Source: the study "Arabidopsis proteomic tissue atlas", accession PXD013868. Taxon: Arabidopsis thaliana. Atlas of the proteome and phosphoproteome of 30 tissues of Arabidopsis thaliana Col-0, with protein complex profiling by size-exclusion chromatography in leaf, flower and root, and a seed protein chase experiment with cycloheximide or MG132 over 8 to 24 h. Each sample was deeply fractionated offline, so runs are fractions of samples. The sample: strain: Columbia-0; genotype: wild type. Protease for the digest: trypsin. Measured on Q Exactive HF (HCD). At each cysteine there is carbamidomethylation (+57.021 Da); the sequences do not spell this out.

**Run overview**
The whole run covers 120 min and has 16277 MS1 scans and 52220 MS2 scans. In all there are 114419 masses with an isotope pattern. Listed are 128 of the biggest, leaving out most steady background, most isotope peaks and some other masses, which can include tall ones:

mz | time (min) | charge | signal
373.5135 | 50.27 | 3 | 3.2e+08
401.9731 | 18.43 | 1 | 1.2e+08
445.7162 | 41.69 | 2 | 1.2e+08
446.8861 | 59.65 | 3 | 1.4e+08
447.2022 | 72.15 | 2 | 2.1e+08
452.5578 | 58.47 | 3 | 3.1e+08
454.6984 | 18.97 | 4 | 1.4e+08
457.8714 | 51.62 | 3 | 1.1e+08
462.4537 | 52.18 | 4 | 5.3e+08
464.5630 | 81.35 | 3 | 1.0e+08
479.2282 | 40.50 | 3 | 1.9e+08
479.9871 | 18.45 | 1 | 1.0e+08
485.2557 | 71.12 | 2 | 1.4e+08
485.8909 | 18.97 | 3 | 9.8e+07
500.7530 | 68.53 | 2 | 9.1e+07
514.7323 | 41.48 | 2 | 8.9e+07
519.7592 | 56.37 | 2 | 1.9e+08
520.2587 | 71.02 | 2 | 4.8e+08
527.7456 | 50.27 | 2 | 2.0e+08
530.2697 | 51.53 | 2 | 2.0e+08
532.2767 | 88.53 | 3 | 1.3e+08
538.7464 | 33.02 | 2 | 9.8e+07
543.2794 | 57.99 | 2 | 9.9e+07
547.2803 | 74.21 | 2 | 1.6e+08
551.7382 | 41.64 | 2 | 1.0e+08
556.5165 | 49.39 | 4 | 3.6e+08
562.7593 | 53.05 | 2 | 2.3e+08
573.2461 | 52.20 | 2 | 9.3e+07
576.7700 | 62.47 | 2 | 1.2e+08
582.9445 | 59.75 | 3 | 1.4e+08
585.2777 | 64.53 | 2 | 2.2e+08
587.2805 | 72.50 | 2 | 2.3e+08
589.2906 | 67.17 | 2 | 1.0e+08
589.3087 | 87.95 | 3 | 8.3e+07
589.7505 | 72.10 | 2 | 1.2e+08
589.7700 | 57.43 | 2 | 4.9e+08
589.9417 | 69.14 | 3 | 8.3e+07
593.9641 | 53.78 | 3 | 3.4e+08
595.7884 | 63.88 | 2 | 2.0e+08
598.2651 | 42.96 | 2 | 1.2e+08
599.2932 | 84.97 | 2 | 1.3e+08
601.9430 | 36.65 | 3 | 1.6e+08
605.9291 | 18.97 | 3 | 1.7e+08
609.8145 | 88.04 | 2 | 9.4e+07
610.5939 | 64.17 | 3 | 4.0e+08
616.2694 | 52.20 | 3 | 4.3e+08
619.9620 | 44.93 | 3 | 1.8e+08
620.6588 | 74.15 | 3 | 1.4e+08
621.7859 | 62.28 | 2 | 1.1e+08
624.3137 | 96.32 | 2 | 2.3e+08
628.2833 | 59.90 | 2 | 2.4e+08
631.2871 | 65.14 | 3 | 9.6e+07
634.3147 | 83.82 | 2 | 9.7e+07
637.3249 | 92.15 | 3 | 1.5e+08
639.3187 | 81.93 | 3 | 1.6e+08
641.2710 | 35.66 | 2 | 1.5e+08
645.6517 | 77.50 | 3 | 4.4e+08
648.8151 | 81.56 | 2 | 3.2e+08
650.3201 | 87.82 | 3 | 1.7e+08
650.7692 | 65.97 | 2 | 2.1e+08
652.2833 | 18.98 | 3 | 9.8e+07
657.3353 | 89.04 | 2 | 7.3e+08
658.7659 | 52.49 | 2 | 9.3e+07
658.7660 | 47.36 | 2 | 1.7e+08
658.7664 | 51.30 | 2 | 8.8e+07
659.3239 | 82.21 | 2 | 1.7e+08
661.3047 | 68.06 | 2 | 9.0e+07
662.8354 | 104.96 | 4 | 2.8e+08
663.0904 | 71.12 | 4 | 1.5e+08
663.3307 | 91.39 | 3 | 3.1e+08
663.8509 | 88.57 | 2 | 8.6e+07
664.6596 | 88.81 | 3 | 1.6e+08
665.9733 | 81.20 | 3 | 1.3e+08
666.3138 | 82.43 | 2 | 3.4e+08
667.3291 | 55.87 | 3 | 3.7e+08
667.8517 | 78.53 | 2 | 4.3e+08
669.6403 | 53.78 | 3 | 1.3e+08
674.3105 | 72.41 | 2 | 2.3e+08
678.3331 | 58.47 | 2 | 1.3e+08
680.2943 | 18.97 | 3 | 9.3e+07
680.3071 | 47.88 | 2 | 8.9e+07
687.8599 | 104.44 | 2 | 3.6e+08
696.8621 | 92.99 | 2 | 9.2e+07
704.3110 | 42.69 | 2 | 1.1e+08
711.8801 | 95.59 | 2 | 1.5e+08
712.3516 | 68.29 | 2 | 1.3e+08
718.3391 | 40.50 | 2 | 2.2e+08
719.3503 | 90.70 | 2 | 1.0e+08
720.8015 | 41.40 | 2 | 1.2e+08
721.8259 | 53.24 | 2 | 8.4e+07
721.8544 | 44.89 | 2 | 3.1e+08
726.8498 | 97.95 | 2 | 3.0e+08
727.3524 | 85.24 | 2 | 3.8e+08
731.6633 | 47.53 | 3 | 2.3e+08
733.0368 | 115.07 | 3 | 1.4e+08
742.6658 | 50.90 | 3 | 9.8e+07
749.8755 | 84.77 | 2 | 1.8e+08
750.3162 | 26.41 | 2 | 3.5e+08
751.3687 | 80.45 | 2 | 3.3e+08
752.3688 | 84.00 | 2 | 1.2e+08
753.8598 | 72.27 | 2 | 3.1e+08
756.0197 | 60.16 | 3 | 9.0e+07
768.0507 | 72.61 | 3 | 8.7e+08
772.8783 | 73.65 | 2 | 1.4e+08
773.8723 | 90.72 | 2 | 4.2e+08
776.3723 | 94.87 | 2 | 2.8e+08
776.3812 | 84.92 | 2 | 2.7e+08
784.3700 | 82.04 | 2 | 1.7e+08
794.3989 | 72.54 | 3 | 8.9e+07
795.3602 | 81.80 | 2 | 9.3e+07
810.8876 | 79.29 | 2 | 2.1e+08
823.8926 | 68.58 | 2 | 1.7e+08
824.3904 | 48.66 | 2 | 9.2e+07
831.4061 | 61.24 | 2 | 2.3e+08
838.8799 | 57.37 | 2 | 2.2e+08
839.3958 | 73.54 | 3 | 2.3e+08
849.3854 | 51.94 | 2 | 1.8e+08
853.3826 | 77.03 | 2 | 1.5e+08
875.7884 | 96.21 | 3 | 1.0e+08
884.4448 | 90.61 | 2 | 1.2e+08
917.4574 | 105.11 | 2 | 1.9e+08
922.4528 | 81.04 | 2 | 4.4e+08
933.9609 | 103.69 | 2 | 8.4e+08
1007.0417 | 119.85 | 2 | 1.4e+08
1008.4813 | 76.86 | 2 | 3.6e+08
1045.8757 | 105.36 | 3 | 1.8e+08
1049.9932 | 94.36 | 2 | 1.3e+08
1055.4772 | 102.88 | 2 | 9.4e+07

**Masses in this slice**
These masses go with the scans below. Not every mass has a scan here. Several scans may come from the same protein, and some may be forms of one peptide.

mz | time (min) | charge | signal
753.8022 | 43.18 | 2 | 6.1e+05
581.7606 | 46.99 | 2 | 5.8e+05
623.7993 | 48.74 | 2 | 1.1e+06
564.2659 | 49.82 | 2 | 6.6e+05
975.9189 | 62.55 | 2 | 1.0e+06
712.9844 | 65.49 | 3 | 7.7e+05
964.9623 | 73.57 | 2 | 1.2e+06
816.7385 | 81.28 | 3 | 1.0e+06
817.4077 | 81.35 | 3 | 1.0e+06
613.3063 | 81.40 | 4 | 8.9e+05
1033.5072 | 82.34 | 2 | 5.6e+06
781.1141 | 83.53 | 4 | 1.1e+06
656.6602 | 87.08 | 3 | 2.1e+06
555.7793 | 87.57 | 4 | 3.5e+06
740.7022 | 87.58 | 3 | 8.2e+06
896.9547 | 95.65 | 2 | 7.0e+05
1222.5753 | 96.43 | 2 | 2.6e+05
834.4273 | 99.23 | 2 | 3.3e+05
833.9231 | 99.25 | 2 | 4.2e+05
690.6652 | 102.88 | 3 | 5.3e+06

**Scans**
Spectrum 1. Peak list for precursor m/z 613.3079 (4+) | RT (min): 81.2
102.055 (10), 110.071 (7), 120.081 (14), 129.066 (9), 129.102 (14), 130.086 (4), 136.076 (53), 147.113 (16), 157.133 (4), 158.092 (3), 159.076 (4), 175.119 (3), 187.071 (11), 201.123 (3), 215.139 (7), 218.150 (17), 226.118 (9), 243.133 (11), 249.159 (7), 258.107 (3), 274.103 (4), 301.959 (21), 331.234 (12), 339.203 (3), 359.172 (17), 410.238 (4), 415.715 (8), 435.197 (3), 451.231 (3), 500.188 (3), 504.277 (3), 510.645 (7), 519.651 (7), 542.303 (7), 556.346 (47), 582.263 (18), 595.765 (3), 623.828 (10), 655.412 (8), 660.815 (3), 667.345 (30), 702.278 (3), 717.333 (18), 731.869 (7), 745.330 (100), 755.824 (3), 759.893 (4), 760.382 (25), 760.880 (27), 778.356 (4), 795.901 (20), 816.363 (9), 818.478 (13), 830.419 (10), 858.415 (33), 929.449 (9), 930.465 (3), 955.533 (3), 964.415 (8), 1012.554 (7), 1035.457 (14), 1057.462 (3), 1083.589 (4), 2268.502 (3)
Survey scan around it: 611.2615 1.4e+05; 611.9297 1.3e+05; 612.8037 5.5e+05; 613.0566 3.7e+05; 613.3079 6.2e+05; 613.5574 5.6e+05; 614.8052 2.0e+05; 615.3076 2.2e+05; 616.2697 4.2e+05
What each peak is:
m/z 102.06: imm E
m/z 110.07: imm H
m/z 120.08: imm F
m/z 129.07: internal-AG
m/z 129.10: y1-H2O
m/z 130.09: y1-NH3
m/z 136.08: imm Y
m/z 147.11: y1
m/z 159.08: internal-GE-CO
m/z 187.07: internal-GE
m/z 201.12: y2-NH3
m/z 218.15: y2
m/z 226.12: internal-PQ
m/z 258.11: internal-AGE
m/z 274.10: internal-GES
m/z 331.23: y3
m/z 339.20: internal-PQL
m/z 410.24: internal-PQLA
m/z 435.20: b3
m/z 542.30: y10++
m/z 556.35: y5
m/z 582.26: b4
m/z 623.83: y11++
m/z 655.41: y6
m/z 667.35: y12++
m/z 717.33: a5
m/z 731.87: y13++
m/z 745.33: b5
m/z 760.38: y14++
m/z 760.88: y14++ iso1
m/z 795.90: y15++
m/z 818.48: y7
m/z 830.42: a6
m/z 858.42: b6
m/z 929.45: b7
m/z 955.53: y8
m/z 1012.55: y9
m/z 1083.59: y10
Candidate sequences:
#1 YRDFYIAGESYAGHYVPQLAK picked at isotope +2, high

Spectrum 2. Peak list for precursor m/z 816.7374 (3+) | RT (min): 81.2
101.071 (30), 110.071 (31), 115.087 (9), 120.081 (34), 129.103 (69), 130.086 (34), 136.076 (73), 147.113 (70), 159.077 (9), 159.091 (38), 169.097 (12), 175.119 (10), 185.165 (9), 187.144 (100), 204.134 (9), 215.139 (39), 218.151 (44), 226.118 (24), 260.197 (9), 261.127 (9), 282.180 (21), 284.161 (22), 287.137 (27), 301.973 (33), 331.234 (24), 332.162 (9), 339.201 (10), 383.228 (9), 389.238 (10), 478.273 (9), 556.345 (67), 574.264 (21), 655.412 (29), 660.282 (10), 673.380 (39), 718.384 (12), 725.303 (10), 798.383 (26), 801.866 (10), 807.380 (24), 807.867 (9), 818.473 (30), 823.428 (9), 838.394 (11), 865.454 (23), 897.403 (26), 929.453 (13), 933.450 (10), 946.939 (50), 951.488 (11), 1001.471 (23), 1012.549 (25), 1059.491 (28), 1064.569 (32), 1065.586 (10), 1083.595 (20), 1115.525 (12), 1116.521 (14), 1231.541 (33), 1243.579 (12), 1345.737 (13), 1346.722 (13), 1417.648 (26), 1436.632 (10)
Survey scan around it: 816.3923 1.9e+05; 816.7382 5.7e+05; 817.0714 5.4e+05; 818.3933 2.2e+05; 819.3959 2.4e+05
What each peak is:
m/z 101.07: imm Q
m/z 110.07: imm H
m/z 120.08: imm F
m/z 129.10: y1-H2O
m/z 130.09: y1-NH3
m/z 136.08: imm Y
m/z 147.11: y1
m/z 218.15: y2
m/z 226.12: internal-PQ
m/z 331.23: y3
m/z 339.20: internal-PQL
m/z 478.27: y8++
m/z 556.35: y5
m/z 655.41: y6
m/z 818.47: y7
m/z 897.40: b15++
m/z 929.45: b7
m/z 946.94: b16++
m/z 1012.55: y9
m/z 1059.49: b18++
m/z 1083.60: y10
m/z 1115.53: b9
m/z 1116.52: b9 iso1
m/z 1436.63: b12
Candidate sequences:
#1 YRDFYIAGESYAGHYVPQLAK, high

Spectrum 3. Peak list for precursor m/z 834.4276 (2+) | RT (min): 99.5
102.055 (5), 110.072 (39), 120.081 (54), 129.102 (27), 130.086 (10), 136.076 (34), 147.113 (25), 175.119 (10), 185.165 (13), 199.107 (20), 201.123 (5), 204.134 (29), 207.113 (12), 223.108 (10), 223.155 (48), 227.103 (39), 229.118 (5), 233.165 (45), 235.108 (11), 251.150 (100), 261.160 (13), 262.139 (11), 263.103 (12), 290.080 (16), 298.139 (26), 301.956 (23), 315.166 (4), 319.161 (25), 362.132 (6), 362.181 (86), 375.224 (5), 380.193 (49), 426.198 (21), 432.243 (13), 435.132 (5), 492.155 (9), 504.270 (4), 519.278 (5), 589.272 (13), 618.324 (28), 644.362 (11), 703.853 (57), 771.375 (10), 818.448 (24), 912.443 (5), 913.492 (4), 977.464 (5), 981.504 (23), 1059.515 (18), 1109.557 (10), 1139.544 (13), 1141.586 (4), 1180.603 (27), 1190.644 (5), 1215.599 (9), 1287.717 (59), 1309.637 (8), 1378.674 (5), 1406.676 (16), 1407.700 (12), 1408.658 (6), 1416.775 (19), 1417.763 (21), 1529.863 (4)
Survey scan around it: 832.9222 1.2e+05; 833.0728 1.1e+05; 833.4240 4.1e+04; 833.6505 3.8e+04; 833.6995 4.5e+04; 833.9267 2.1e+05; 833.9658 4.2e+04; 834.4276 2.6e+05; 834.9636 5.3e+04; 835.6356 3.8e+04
What each peak is:
m/z 102.06: imm E
m/z 120.08: imm F
m/z 129.10: y1-H2O
m/z 130.09: y1-NH3
m/z 136.08: imm Y
m/z 147.11: y1
m/z 204.13: y2
m/z 233.17: a2
m/z 261.16: b2
m/z 298.14: internal-PEA
m/z 319.16: y3
m/z 426.20: internal-PEAQ
m/z 432.24: y4
m/z 618.32: y5
m/z 703.85: y12++
m/z 818.45: y7
m/z 981.50: y8
m/z 1109.56: y9
m/z 1180.60: y10
m/z 1309.64: y11
m/z 1406.68: y12
Candidate sequences:
#1 LFPEAQYSIWIDGK picked at isotope +1, high

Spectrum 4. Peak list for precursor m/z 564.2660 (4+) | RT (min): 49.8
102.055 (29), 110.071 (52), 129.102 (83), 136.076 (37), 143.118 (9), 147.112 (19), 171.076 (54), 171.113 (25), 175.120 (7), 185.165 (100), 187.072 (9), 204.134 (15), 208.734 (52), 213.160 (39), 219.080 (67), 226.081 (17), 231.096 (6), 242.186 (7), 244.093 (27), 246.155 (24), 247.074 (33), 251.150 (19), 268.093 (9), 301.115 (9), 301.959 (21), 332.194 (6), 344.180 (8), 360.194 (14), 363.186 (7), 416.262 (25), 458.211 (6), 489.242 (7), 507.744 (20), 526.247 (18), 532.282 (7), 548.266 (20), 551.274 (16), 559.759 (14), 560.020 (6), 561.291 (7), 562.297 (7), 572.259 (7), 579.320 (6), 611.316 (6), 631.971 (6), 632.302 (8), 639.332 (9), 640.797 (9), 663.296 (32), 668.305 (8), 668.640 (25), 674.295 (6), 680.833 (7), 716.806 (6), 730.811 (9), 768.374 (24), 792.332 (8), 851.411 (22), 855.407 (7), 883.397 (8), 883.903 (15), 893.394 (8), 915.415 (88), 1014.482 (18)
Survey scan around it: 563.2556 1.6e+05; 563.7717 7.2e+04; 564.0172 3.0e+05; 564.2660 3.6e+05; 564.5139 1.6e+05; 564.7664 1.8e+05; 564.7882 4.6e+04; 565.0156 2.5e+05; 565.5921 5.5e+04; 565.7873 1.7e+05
What each peak is:
m/z 102.06: imm E
m/z 110.07: imm H
m/z 129.10: y1-H2O
m/z 147.11: y1
m/z 204.13: y2
m/z 219.08: a2
m/z 247.07: b2
m/z 332.19: y3
m/z 548.27: y5
m/z 559.76: precursor-NH3++++
m/z 572.26: y10++
m/z 631.97: y16+++
m/z 632.30: y16+++ iso1
m/z 640.80: y11++
m/z 663.30: y6
m/z 680.83: b11++
m/z 792.33: y7
m/z 883.40: y15++
m/z 883.90: y15++ iso1
m/z 893.39: y8
Candidate sequences:
#1 DMLKEENIHLHTEDSEQGK picked at isotope +1, fairly high
#2 DMLKEEN(+0.98)IHLHTEDSEQGK, very low
The extra dalton could be deamidation or an isotope peak.

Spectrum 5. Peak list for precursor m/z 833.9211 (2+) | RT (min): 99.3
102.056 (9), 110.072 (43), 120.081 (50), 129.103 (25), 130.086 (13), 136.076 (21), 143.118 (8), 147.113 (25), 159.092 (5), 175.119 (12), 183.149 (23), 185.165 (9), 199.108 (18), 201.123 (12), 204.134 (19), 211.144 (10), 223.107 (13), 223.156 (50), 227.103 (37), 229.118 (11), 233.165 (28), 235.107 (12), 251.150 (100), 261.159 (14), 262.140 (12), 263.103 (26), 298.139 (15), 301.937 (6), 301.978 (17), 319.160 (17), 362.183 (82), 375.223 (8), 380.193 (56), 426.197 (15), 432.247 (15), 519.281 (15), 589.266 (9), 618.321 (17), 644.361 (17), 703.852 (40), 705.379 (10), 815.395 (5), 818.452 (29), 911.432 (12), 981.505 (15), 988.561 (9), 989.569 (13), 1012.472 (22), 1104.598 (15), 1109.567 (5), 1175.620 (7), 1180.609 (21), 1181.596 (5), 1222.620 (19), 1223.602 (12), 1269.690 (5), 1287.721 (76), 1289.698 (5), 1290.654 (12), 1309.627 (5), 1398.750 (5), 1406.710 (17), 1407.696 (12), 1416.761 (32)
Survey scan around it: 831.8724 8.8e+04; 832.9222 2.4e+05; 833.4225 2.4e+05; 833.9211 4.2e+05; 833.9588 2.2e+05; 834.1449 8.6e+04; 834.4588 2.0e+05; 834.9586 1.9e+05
What each peak is:
m/z 102.06: imm E
m/z 120.08: imm F
m/z 129.10: y1-H2O
m/z 130.09: y1-NH3
m/z 136.08: imm Y
m/z 147.11: y1
m/z 159.09: imm W
m/z 204.13: y2
m/z 233.17: a2
m/z 261.16: b2
m/z 298.14: internal-PEA
m/z 319.16: y3
m/z 426.20: internal-PEAQ
m/z 432.25: y4
m/z 589.27: internal-PEAQY
m/z 618.32: y5
m/z 703.85: y12++
m/z 818.45: y7
m/z 981.51: y8
m/z 1109.57: y9
m/z 1180.61: y10
m/z 1309.63: y11
m/z 1406.71: y12
Candidate sequences:
#1 LFPEAQYSIWIDGK, fairly high
Probable co-eluting peptide: HLEPPLSIYLELDK/2 at m/z 833.96, with b2 251.15, y2 262.14, y3 375.22, b3 380.19, y11 1287.72, y12 1416.76

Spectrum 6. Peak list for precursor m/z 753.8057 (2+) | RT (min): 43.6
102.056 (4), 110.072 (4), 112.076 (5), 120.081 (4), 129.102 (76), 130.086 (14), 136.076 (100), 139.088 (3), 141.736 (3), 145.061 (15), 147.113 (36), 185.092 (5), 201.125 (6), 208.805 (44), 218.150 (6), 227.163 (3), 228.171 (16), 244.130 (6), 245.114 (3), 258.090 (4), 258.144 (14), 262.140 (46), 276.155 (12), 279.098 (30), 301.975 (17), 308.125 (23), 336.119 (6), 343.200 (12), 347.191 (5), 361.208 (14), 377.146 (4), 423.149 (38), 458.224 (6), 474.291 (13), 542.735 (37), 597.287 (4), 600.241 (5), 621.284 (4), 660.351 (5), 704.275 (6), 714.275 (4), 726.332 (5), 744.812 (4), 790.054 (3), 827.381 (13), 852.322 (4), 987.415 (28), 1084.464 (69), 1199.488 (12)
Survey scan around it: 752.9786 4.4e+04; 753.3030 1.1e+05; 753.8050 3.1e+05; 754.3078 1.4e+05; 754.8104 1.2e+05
What each peak is:
m/z 102.06: imm E
m/z 129.10: y1-H2O
m/z 130.09: y1-NH3
m/z 136.08: imm Y
m/z 145.06: b2
m/z 147.11: y1
m/z 258.09: internal-PC
m/z 258.14: y2-H2O
m/z 276.16: y2
m/z 279.10: internal-YD
m/z 308.13: b3
m/z 336.12: internal-GYD
m/z 347.19: y3
m/z 423.15: b4
m/z 542.74: y9++
m/z 597.29: y5
m/z 600.24: y10++
m/z 726.33: y6
m/z 827.38: y7
m/z 987.42: y8
m/z 1084.46: y9
m/z 1199.49: y10
Candidate sequences:
#1 SGYDPCTESYAEK, high

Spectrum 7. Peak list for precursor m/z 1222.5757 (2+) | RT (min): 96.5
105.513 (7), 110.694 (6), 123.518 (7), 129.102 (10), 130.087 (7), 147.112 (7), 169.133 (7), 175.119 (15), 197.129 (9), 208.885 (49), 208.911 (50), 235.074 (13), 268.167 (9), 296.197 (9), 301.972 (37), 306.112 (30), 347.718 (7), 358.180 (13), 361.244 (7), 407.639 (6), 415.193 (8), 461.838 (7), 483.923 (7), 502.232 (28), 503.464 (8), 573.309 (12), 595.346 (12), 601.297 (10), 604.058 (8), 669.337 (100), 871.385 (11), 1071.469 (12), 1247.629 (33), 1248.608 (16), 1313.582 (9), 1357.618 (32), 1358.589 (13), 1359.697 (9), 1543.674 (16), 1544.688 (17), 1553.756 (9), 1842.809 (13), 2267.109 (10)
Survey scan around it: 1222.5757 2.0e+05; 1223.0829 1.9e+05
What each peak is:
m/z 175.12: y1
m/z 235.07: b2
m/z 268.17: internal-APV
m/z 296.20: internal-PVV
m/z 306.11: b3
m/z 502.23: b5
m/z 573.31: a6
m/z 595.35: internal-PVVGEL
m/z 601.30: b6
m/z 669.34: y5
m/z 871.39: y7
m/z 1071.47: y9
m/z 1357.62: y12
m/z 1543.67: y13
m/z 1544.69: y13 iso1
m/z 1842.81: y16
Candidate sequences:
#1 SM(+15.99)APVVGELWSAQAESDPSYFR picked at isotope +1, fairly high

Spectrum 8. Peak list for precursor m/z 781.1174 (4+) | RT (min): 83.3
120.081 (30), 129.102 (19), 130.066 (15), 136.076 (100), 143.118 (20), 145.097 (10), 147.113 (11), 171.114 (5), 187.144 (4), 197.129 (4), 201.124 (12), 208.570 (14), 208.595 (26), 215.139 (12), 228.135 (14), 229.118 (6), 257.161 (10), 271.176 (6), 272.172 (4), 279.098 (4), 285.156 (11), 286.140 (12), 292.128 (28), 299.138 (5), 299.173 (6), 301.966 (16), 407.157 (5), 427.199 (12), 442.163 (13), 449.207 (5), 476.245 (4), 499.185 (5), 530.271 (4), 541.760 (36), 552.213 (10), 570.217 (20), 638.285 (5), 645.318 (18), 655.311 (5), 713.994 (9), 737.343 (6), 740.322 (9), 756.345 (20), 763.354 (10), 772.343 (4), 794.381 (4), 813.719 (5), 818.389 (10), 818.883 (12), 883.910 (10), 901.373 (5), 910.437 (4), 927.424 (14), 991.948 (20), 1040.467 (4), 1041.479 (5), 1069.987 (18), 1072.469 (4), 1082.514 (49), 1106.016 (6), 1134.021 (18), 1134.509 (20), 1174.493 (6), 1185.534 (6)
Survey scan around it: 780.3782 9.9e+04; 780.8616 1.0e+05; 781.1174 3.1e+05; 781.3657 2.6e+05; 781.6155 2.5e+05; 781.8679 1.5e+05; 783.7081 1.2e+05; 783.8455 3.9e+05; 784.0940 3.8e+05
What each peak is: no assignments
Candidate sequences: no reliable match

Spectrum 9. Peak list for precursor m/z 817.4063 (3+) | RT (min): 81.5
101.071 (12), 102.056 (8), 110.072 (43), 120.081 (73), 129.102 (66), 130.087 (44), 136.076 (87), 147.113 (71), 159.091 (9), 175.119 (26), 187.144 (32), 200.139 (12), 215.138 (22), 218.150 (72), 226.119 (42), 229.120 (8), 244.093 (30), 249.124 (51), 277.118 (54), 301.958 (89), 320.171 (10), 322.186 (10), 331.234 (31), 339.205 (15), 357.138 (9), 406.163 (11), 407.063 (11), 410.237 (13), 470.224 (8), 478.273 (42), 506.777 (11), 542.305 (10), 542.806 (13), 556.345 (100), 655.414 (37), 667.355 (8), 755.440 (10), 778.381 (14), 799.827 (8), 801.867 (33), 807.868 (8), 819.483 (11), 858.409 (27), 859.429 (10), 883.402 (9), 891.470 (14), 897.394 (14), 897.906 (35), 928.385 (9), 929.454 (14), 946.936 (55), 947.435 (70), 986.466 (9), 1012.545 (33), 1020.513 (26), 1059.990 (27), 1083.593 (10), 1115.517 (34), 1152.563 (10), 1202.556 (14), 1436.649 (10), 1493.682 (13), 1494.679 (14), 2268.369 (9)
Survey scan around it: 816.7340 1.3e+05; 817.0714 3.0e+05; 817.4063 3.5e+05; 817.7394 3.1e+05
What each peak is:
m/z 101.07: imm Q
m/z 102.06: imm E
m/z 110.07: imm H
m/z 120.08: imm F
m/z 129.10: y1-H2O
m/z 130.09: y1-NH3
m/z 136.08: imm Y
m/z 147.11: y1
m/z 200.14: y2-H2O
m/z 218.15: y2
m/z 226.12: internal-PQ
m/z 320.17: b2
m/z 331.23: y3
m/z 339.21: internal-PQL
m/z 410.24: internal-PQLA
m/z 478.27: y8++
m/z 506.78: y9++
m/z 542.31: y10++
m/z 542.81: y10++ iso1
m/z 556.35: y5
m/z 655.41: y6
m/z 667.36: y12++
m/z 858.41: b6
m/z 897.39: b15++
m/z 929.45: b7
m/z 946.94: b16++
m/z 947.44: b16++ iso1
m/z 986.47: b8
m/z 1012.55: y9
m/z 1083.59: y10
m/z 1115.52: b9
m/z 1202.56: b10
m/z 1436.65: b12
m/z 1493.68: b13
m/z 1494.68: b13 iso1
Candidate sequences:
#1 YRDFYIAGESYAGHYVPQLAK picked at isotope +2, high

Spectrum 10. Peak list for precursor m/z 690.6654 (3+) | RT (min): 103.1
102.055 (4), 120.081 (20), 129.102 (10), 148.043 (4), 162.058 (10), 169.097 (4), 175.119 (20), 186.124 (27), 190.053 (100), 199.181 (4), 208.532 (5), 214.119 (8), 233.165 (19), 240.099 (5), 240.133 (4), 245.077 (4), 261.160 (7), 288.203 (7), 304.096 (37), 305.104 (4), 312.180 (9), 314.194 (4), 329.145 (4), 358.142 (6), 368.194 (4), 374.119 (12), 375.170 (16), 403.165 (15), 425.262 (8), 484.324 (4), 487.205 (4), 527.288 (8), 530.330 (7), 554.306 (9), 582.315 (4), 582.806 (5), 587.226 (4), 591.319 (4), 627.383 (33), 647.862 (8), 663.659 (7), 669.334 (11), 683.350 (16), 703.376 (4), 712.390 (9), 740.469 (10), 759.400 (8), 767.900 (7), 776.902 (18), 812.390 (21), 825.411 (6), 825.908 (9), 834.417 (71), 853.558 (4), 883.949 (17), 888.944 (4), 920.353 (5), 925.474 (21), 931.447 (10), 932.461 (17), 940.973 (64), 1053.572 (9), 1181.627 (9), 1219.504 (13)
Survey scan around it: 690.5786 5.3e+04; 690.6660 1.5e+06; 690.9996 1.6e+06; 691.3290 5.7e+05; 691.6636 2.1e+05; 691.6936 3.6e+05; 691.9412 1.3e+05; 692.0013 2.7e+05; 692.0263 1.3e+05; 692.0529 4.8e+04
What each peak is:
m/z 102.06: imm E
m/z 162.06: a1
m/z 175.12: y1
m/z 186.12: internal-NV-CO
m/z 190.05: b1
m/z 214.12: internal-NV
m/z 240.10: b2-CH4SO
m/z 245.08: internal-DE
m/z 304.10: b2
m/z 312.18: y2
m/z 329.15: internal-NVD
m/z 374.12: internal-DEE
m/z 375.17: a3
m/z 403.17: b3
m/z 425.26: y3
m/z 487.21: internal-DEEI
m/z 527.29: y8++
m/z 554.31: y4
m/z 582.32: y9-H2O++
m/z 582.81: y9-NH3++
m/z 591.32: y9++
m/z 647.86: y10++
m/z 669.33: precursor-CH4SO+++
m/z 683.35: y5
m/z 703.38: y11-H2O++
m/z 767.90: y12-H2O++
m/z 776.90: y12++
m/z 812.39: y6
m/z 825.41: y13-H2O++
m/z 825.91: y13-NH3++
m/z 834.42: y13++
m/z 883.95: y14++
m/z 925.47: y7
m/z 932.46: y15-NH3++
m/z 940.97: y15++
m/z 1053.57: y8
m/z 1181.63: y9
Candidate sequences:
#1 (+42.01)-M(+15.99)NVDEEIQKLEEEIHR, high

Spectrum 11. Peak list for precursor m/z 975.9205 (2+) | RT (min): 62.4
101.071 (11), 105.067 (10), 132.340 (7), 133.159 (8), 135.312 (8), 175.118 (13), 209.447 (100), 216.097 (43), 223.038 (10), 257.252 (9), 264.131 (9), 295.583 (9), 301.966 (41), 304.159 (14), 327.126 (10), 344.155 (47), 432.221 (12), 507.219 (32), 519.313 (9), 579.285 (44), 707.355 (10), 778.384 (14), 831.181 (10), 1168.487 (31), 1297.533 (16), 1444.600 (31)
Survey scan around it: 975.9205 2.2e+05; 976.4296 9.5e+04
What each peak is:
m/z 101.07: imm Q
m/z 175.12: y1
m/z 216.10: b2
m/z 304.16: y2
m/z 327.13: b3-NH3
m/z 344.16: b3
m/z 432.22: y3
m/z 507.22: b4
m/z 579.29: y4
m/z 707.36: y5
m/z 778.38: y6
m/z 1168.49: y9
m/z 1297.53: y10
m/z 1444.60: y11
Candidate sequences:
#1 SQQYFENEM(+15.99)AQFQER, high

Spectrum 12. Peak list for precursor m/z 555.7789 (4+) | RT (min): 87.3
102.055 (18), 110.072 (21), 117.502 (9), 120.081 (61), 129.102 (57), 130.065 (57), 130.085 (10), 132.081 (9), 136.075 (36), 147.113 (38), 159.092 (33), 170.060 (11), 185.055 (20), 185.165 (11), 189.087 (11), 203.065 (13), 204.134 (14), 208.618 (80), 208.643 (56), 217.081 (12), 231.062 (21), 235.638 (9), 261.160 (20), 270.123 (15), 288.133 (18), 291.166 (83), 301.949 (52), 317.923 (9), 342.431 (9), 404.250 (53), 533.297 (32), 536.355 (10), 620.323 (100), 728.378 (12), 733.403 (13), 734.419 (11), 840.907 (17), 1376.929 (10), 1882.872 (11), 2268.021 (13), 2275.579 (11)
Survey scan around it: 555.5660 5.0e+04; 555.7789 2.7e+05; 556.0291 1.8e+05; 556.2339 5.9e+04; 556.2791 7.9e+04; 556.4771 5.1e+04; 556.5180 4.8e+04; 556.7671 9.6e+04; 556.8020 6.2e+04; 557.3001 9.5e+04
What each peak is:
m/z 102.06: a1
m/z 129.10: y1-H2O
m/z 130.09: y1-NH3
m/z 147.11: y1
m/z 159.09: imm W
m/z 204.13: y2
m/z 288.13: a2
m/z 291.17: y3
m/z 404.25: y4
m/z 533.30: y5
m/z 620.32: y6
m/z 733.40: y7
Candidate sequences:
#1 EWSEDKRQEWLLSELSGK, fairly high

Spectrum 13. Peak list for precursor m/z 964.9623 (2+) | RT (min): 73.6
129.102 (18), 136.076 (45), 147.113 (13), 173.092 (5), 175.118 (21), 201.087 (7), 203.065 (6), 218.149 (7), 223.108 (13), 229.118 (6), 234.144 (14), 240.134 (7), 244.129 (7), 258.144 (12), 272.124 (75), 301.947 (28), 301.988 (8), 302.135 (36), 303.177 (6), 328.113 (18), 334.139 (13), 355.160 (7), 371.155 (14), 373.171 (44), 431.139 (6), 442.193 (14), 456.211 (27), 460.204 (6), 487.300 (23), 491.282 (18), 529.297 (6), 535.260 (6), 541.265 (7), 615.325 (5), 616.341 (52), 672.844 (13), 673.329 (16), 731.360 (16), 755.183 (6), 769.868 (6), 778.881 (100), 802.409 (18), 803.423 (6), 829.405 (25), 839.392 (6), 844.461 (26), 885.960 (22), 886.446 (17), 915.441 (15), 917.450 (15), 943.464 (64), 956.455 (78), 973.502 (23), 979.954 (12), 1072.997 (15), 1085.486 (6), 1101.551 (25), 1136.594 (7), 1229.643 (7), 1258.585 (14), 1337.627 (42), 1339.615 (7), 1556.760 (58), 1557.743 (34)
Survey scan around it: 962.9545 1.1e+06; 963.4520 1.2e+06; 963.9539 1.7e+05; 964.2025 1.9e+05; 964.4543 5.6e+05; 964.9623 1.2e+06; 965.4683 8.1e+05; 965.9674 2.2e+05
What each peak is:
m/z 173.09: internal-EA-CO
m/z 175.12: y1
m/z 201.09: internal-EA
m/z 229.12: internal-LD
m/z 244.13: a2
m/z 272.12: b2
m/z 303.18: y2
m/z 328.11: internal-PDD
m/z 355.16: b3-H2O
m/z 373.17: b3
m/z 456.21: internal-PDDK
m/z 487.30: y4
m/z 615.33: y10++
m/z 616.34: y5
m/z 672.84: y11++
m/z 731.36: y6
m/z 769.87: y13-H2O++
m/z 778.88: y13++
m/z 829.41: y14++
m/z 844.46: y7
m/z 885.96: y15++
m/z 956.46: precursor-NH3++
m/z 973.50: y8
m/z 1085.49: b9
m/z 1101.55: y9
m/z 1229.64: y10
m/z 1556.76: y13
Candidate sequences:
#1 (+43.01)-DITPDDKQELDEALQR, fairly high

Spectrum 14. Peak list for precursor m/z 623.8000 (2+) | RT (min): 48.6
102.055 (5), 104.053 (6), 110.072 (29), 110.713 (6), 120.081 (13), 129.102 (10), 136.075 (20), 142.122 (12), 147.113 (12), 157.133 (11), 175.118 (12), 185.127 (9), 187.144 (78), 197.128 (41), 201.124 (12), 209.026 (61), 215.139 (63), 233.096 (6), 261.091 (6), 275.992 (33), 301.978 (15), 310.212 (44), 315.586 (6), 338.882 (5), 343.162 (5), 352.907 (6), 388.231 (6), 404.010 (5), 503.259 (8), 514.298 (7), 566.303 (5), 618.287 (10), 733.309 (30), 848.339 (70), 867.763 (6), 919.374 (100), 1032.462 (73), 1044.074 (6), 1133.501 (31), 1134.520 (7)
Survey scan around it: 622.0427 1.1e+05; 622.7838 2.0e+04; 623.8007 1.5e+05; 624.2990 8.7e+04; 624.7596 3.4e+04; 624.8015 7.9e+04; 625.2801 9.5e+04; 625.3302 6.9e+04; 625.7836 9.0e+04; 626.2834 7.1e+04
What each peak is:
m/z 157.13: internal-LA-CO
m/z 175.12: y1
m/z 185.13: internal-LA
m/z 187.14: a2
m/z 197.13: b2-H2O
m/z 215.14: b2
m/z 310.21: b3-H2O
m/z 388.23: y3
m/z 503.26: y4
m/z 618.29: y5
m/z 733.31: y6
m/z 848.34: y7
m/z 919.37: y8
m/z 1032.46: y9
m/z 1133.50: y10
Candidate sequences:
#1 ITLADDDDVNR, high

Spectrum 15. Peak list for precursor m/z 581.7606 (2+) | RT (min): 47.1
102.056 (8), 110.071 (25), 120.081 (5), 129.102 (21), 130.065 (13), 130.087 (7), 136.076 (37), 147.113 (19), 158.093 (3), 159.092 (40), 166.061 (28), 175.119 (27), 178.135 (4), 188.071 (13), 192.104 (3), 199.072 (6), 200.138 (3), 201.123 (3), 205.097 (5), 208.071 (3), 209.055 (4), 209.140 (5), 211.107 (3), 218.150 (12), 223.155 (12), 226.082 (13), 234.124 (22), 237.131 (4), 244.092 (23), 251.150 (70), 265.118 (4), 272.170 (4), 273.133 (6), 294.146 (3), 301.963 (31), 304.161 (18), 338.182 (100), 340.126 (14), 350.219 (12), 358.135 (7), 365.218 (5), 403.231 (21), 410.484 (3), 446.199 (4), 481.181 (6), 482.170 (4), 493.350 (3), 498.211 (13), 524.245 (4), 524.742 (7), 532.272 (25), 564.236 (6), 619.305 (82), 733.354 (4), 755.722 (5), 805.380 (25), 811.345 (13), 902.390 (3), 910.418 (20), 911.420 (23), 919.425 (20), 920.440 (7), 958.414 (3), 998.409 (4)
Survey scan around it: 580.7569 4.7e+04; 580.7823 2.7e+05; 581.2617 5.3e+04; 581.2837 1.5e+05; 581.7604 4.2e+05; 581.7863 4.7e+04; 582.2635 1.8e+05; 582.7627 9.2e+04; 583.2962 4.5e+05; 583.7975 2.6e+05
What each peak is:
m/z 102.06: a1
m/z 158.09: y1-NH3
m/z 159.09: imm W
m/z 175.12: y1
m/z 226.08: b2-H2O
m/z 244.09: b2
m/z 304.16: y2
m/z 340.13: b3-H2O
m/z 358.14: b3
m/z 403.23: y3
m/z 532.27: y4
m/z 619.31: y5
m/z 805.38: y6
m/z 919.43: y7
Candidate sequences:
#1 ENNWSEVER, high
Probable co-eluting peptide: LHVSDEDFAK/2 at m/z 580.78, with y1 147.11, y2 218.15, b2 251.15, b3 350.22, y3 365.22, y7 811.35, y8 910.42

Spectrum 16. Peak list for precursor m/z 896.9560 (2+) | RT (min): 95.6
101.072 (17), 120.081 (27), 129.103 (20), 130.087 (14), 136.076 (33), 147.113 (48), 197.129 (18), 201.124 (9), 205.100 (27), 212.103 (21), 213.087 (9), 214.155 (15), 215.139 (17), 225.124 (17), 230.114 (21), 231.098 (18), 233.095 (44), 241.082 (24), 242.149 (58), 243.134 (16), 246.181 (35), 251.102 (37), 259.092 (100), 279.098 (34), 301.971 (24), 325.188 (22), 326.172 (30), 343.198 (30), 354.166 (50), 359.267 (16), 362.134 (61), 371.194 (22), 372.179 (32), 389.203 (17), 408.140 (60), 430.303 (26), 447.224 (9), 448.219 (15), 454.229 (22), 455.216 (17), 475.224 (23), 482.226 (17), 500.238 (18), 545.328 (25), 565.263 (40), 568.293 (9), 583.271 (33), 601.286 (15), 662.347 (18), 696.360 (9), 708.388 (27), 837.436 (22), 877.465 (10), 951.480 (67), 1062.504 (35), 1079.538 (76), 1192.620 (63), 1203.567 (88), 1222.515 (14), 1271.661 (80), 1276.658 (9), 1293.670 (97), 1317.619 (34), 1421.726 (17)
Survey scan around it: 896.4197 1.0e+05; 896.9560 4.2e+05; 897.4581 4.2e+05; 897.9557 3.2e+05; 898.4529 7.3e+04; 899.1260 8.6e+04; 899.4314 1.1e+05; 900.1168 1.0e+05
What each peak is:
m/z 101.07: imm Q
m/z 129.10: y1-H2O
m/z 130.09: y1-NH3
m/z 136.08: imm Y
m/z 147.11: y1
m/z 197.13: internal-TL-H2O
m/z 212.10: internal-QT-H2O
m/z 214.16: internal-LQ-CO
m/z 215.14: internal-TL
m/z 225.12: internal-EL-H2O
m/z 230.11: internal-QT
m/z 231.10: a2
m/z 241.08: b2-H2O
m/z 242.15: internal-LQ
m/z 243.13: internal-EL
m/z 246.18: y2
m/z 251.10: internal-YD-CO
m/z 259.09: b2
m/z 279.10: internal-YD
m/z 325.19: internal-LQT-H2O
m/z 343.20: internal-LQT
m/z 354.17: b3-H2O
m/z 359.27: y3
m/z 371.19: internal-ELQ
m/z 372.18: b3
m/z 408.14: internal-EYD
m/z 430.30: y4
m/z 482.23: b4-H2O
m/z 500.24: b4
m/z 545.33: y5
m/z 583.27: b5-H2O
m/z 601.29: b5
m/z 696.36: b6-H2O
m/z 708.39: y6
m/z 837.44: y7
m/z 951.48: y8
m/z 1062.50: y9-NH3
m/z 1079.54: y9
m/z 1192.62: y10
m/z 1293.67: y11
m/z 1421.73: y12
Candidate sequences:
#1 EELQTLQNEYDALVK, high

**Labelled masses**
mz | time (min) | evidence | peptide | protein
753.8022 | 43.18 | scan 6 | SGYDPCTESYAEK | SCPL24
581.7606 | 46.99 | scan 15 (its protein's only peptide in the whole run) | ENNWSEVER | SNX2B (rests on one peptide)
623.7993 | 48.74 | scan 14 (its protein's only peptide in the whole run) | ITLADDDDVNR | EIN4 (rests on one peptide)
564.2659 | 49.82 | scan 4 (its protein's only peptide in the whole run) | DMLKEENIHLHTEDSEQGK picked at isotope +1 | Alpha/beta-Hydrolases superfamily protein (A8MQE3) (rests on one peptide)
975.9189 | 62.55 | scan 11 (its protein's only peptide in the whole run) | SQQYFENEM(+15.99)AQFQER | Expressed protein (Q8RV68) (rests on one peptide)
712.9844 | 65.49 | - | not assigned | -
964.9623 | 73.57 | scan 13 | (+43.01)-DITPDDKQELDEALQR | PPC2 (or a close relative)
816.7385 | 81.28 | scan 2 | YRDFYIAGESYAGHYVPQLAK | SCPL24
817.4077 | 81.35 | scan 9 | YRDFYIAGESYAGHYVPQLAK picked at isotope +2 | SCPL24
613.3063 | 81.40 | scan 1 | YRDFYIAGESYAGHYVPQLAK picked at isotope +2 | SCPL24
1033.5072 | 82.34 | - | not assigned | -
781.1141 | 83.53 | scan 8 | not assigned | -
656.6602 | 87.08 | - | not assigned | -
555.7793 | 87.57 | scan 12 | EWSEDKRQEWLLSELSGK | PPC2
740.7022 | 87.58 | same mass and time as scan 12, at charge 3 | EWSEDKRQEWLLSELSGK | PPC2
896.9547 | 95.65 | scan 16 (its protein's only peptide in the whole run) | EELQTLQNEYDALVK | WEL1 (rests on one peptide)
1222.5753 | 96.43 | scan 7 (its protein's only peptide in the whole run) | SM(+15.99)APVVGELWSAQAESDPSYFR picked at isotope +1 | RING-type E3 ubiquitin transferase (A0A178V1U0) (rests on one peptide)
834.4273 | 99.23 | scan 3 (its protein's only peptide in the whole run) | LFPEAQYSIWIDGK picked at isotope +1 | TOD1/MUCI70 glycosyltransferase-like domain-containing protein (A0A5S9Y057) (rests on one peptide)
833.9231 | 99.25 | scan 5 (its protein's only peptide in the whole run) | LFPEAQYSIWIDGK | TOD1/MUCI70 glycosyltransferase-like domain-containing protein (A0A5S9Y057) (rests on one peptide)
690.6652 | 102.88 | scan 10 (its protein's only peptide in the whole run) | (+42.01)-M(+15.99)NVDEEIQKLEEEIHR | At4g33640 (rests on one peptide)

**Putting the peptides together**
- Scans 1, 2, 6 and 9: 2 peptides of Serine carboxypeptidase 24 (SCPL24, Q9M099). These scans cover residues 172-192 and 312-324 of its 465 residues.
- Scans 12 and 13: 2 peptides of Phosphoenolpyruvate carboxylase 2 (PPC2, Q5GM68). These scans cover residues 199-214 and 473-490 of its 963 residues. 1 of the peptides could also come from a close relative.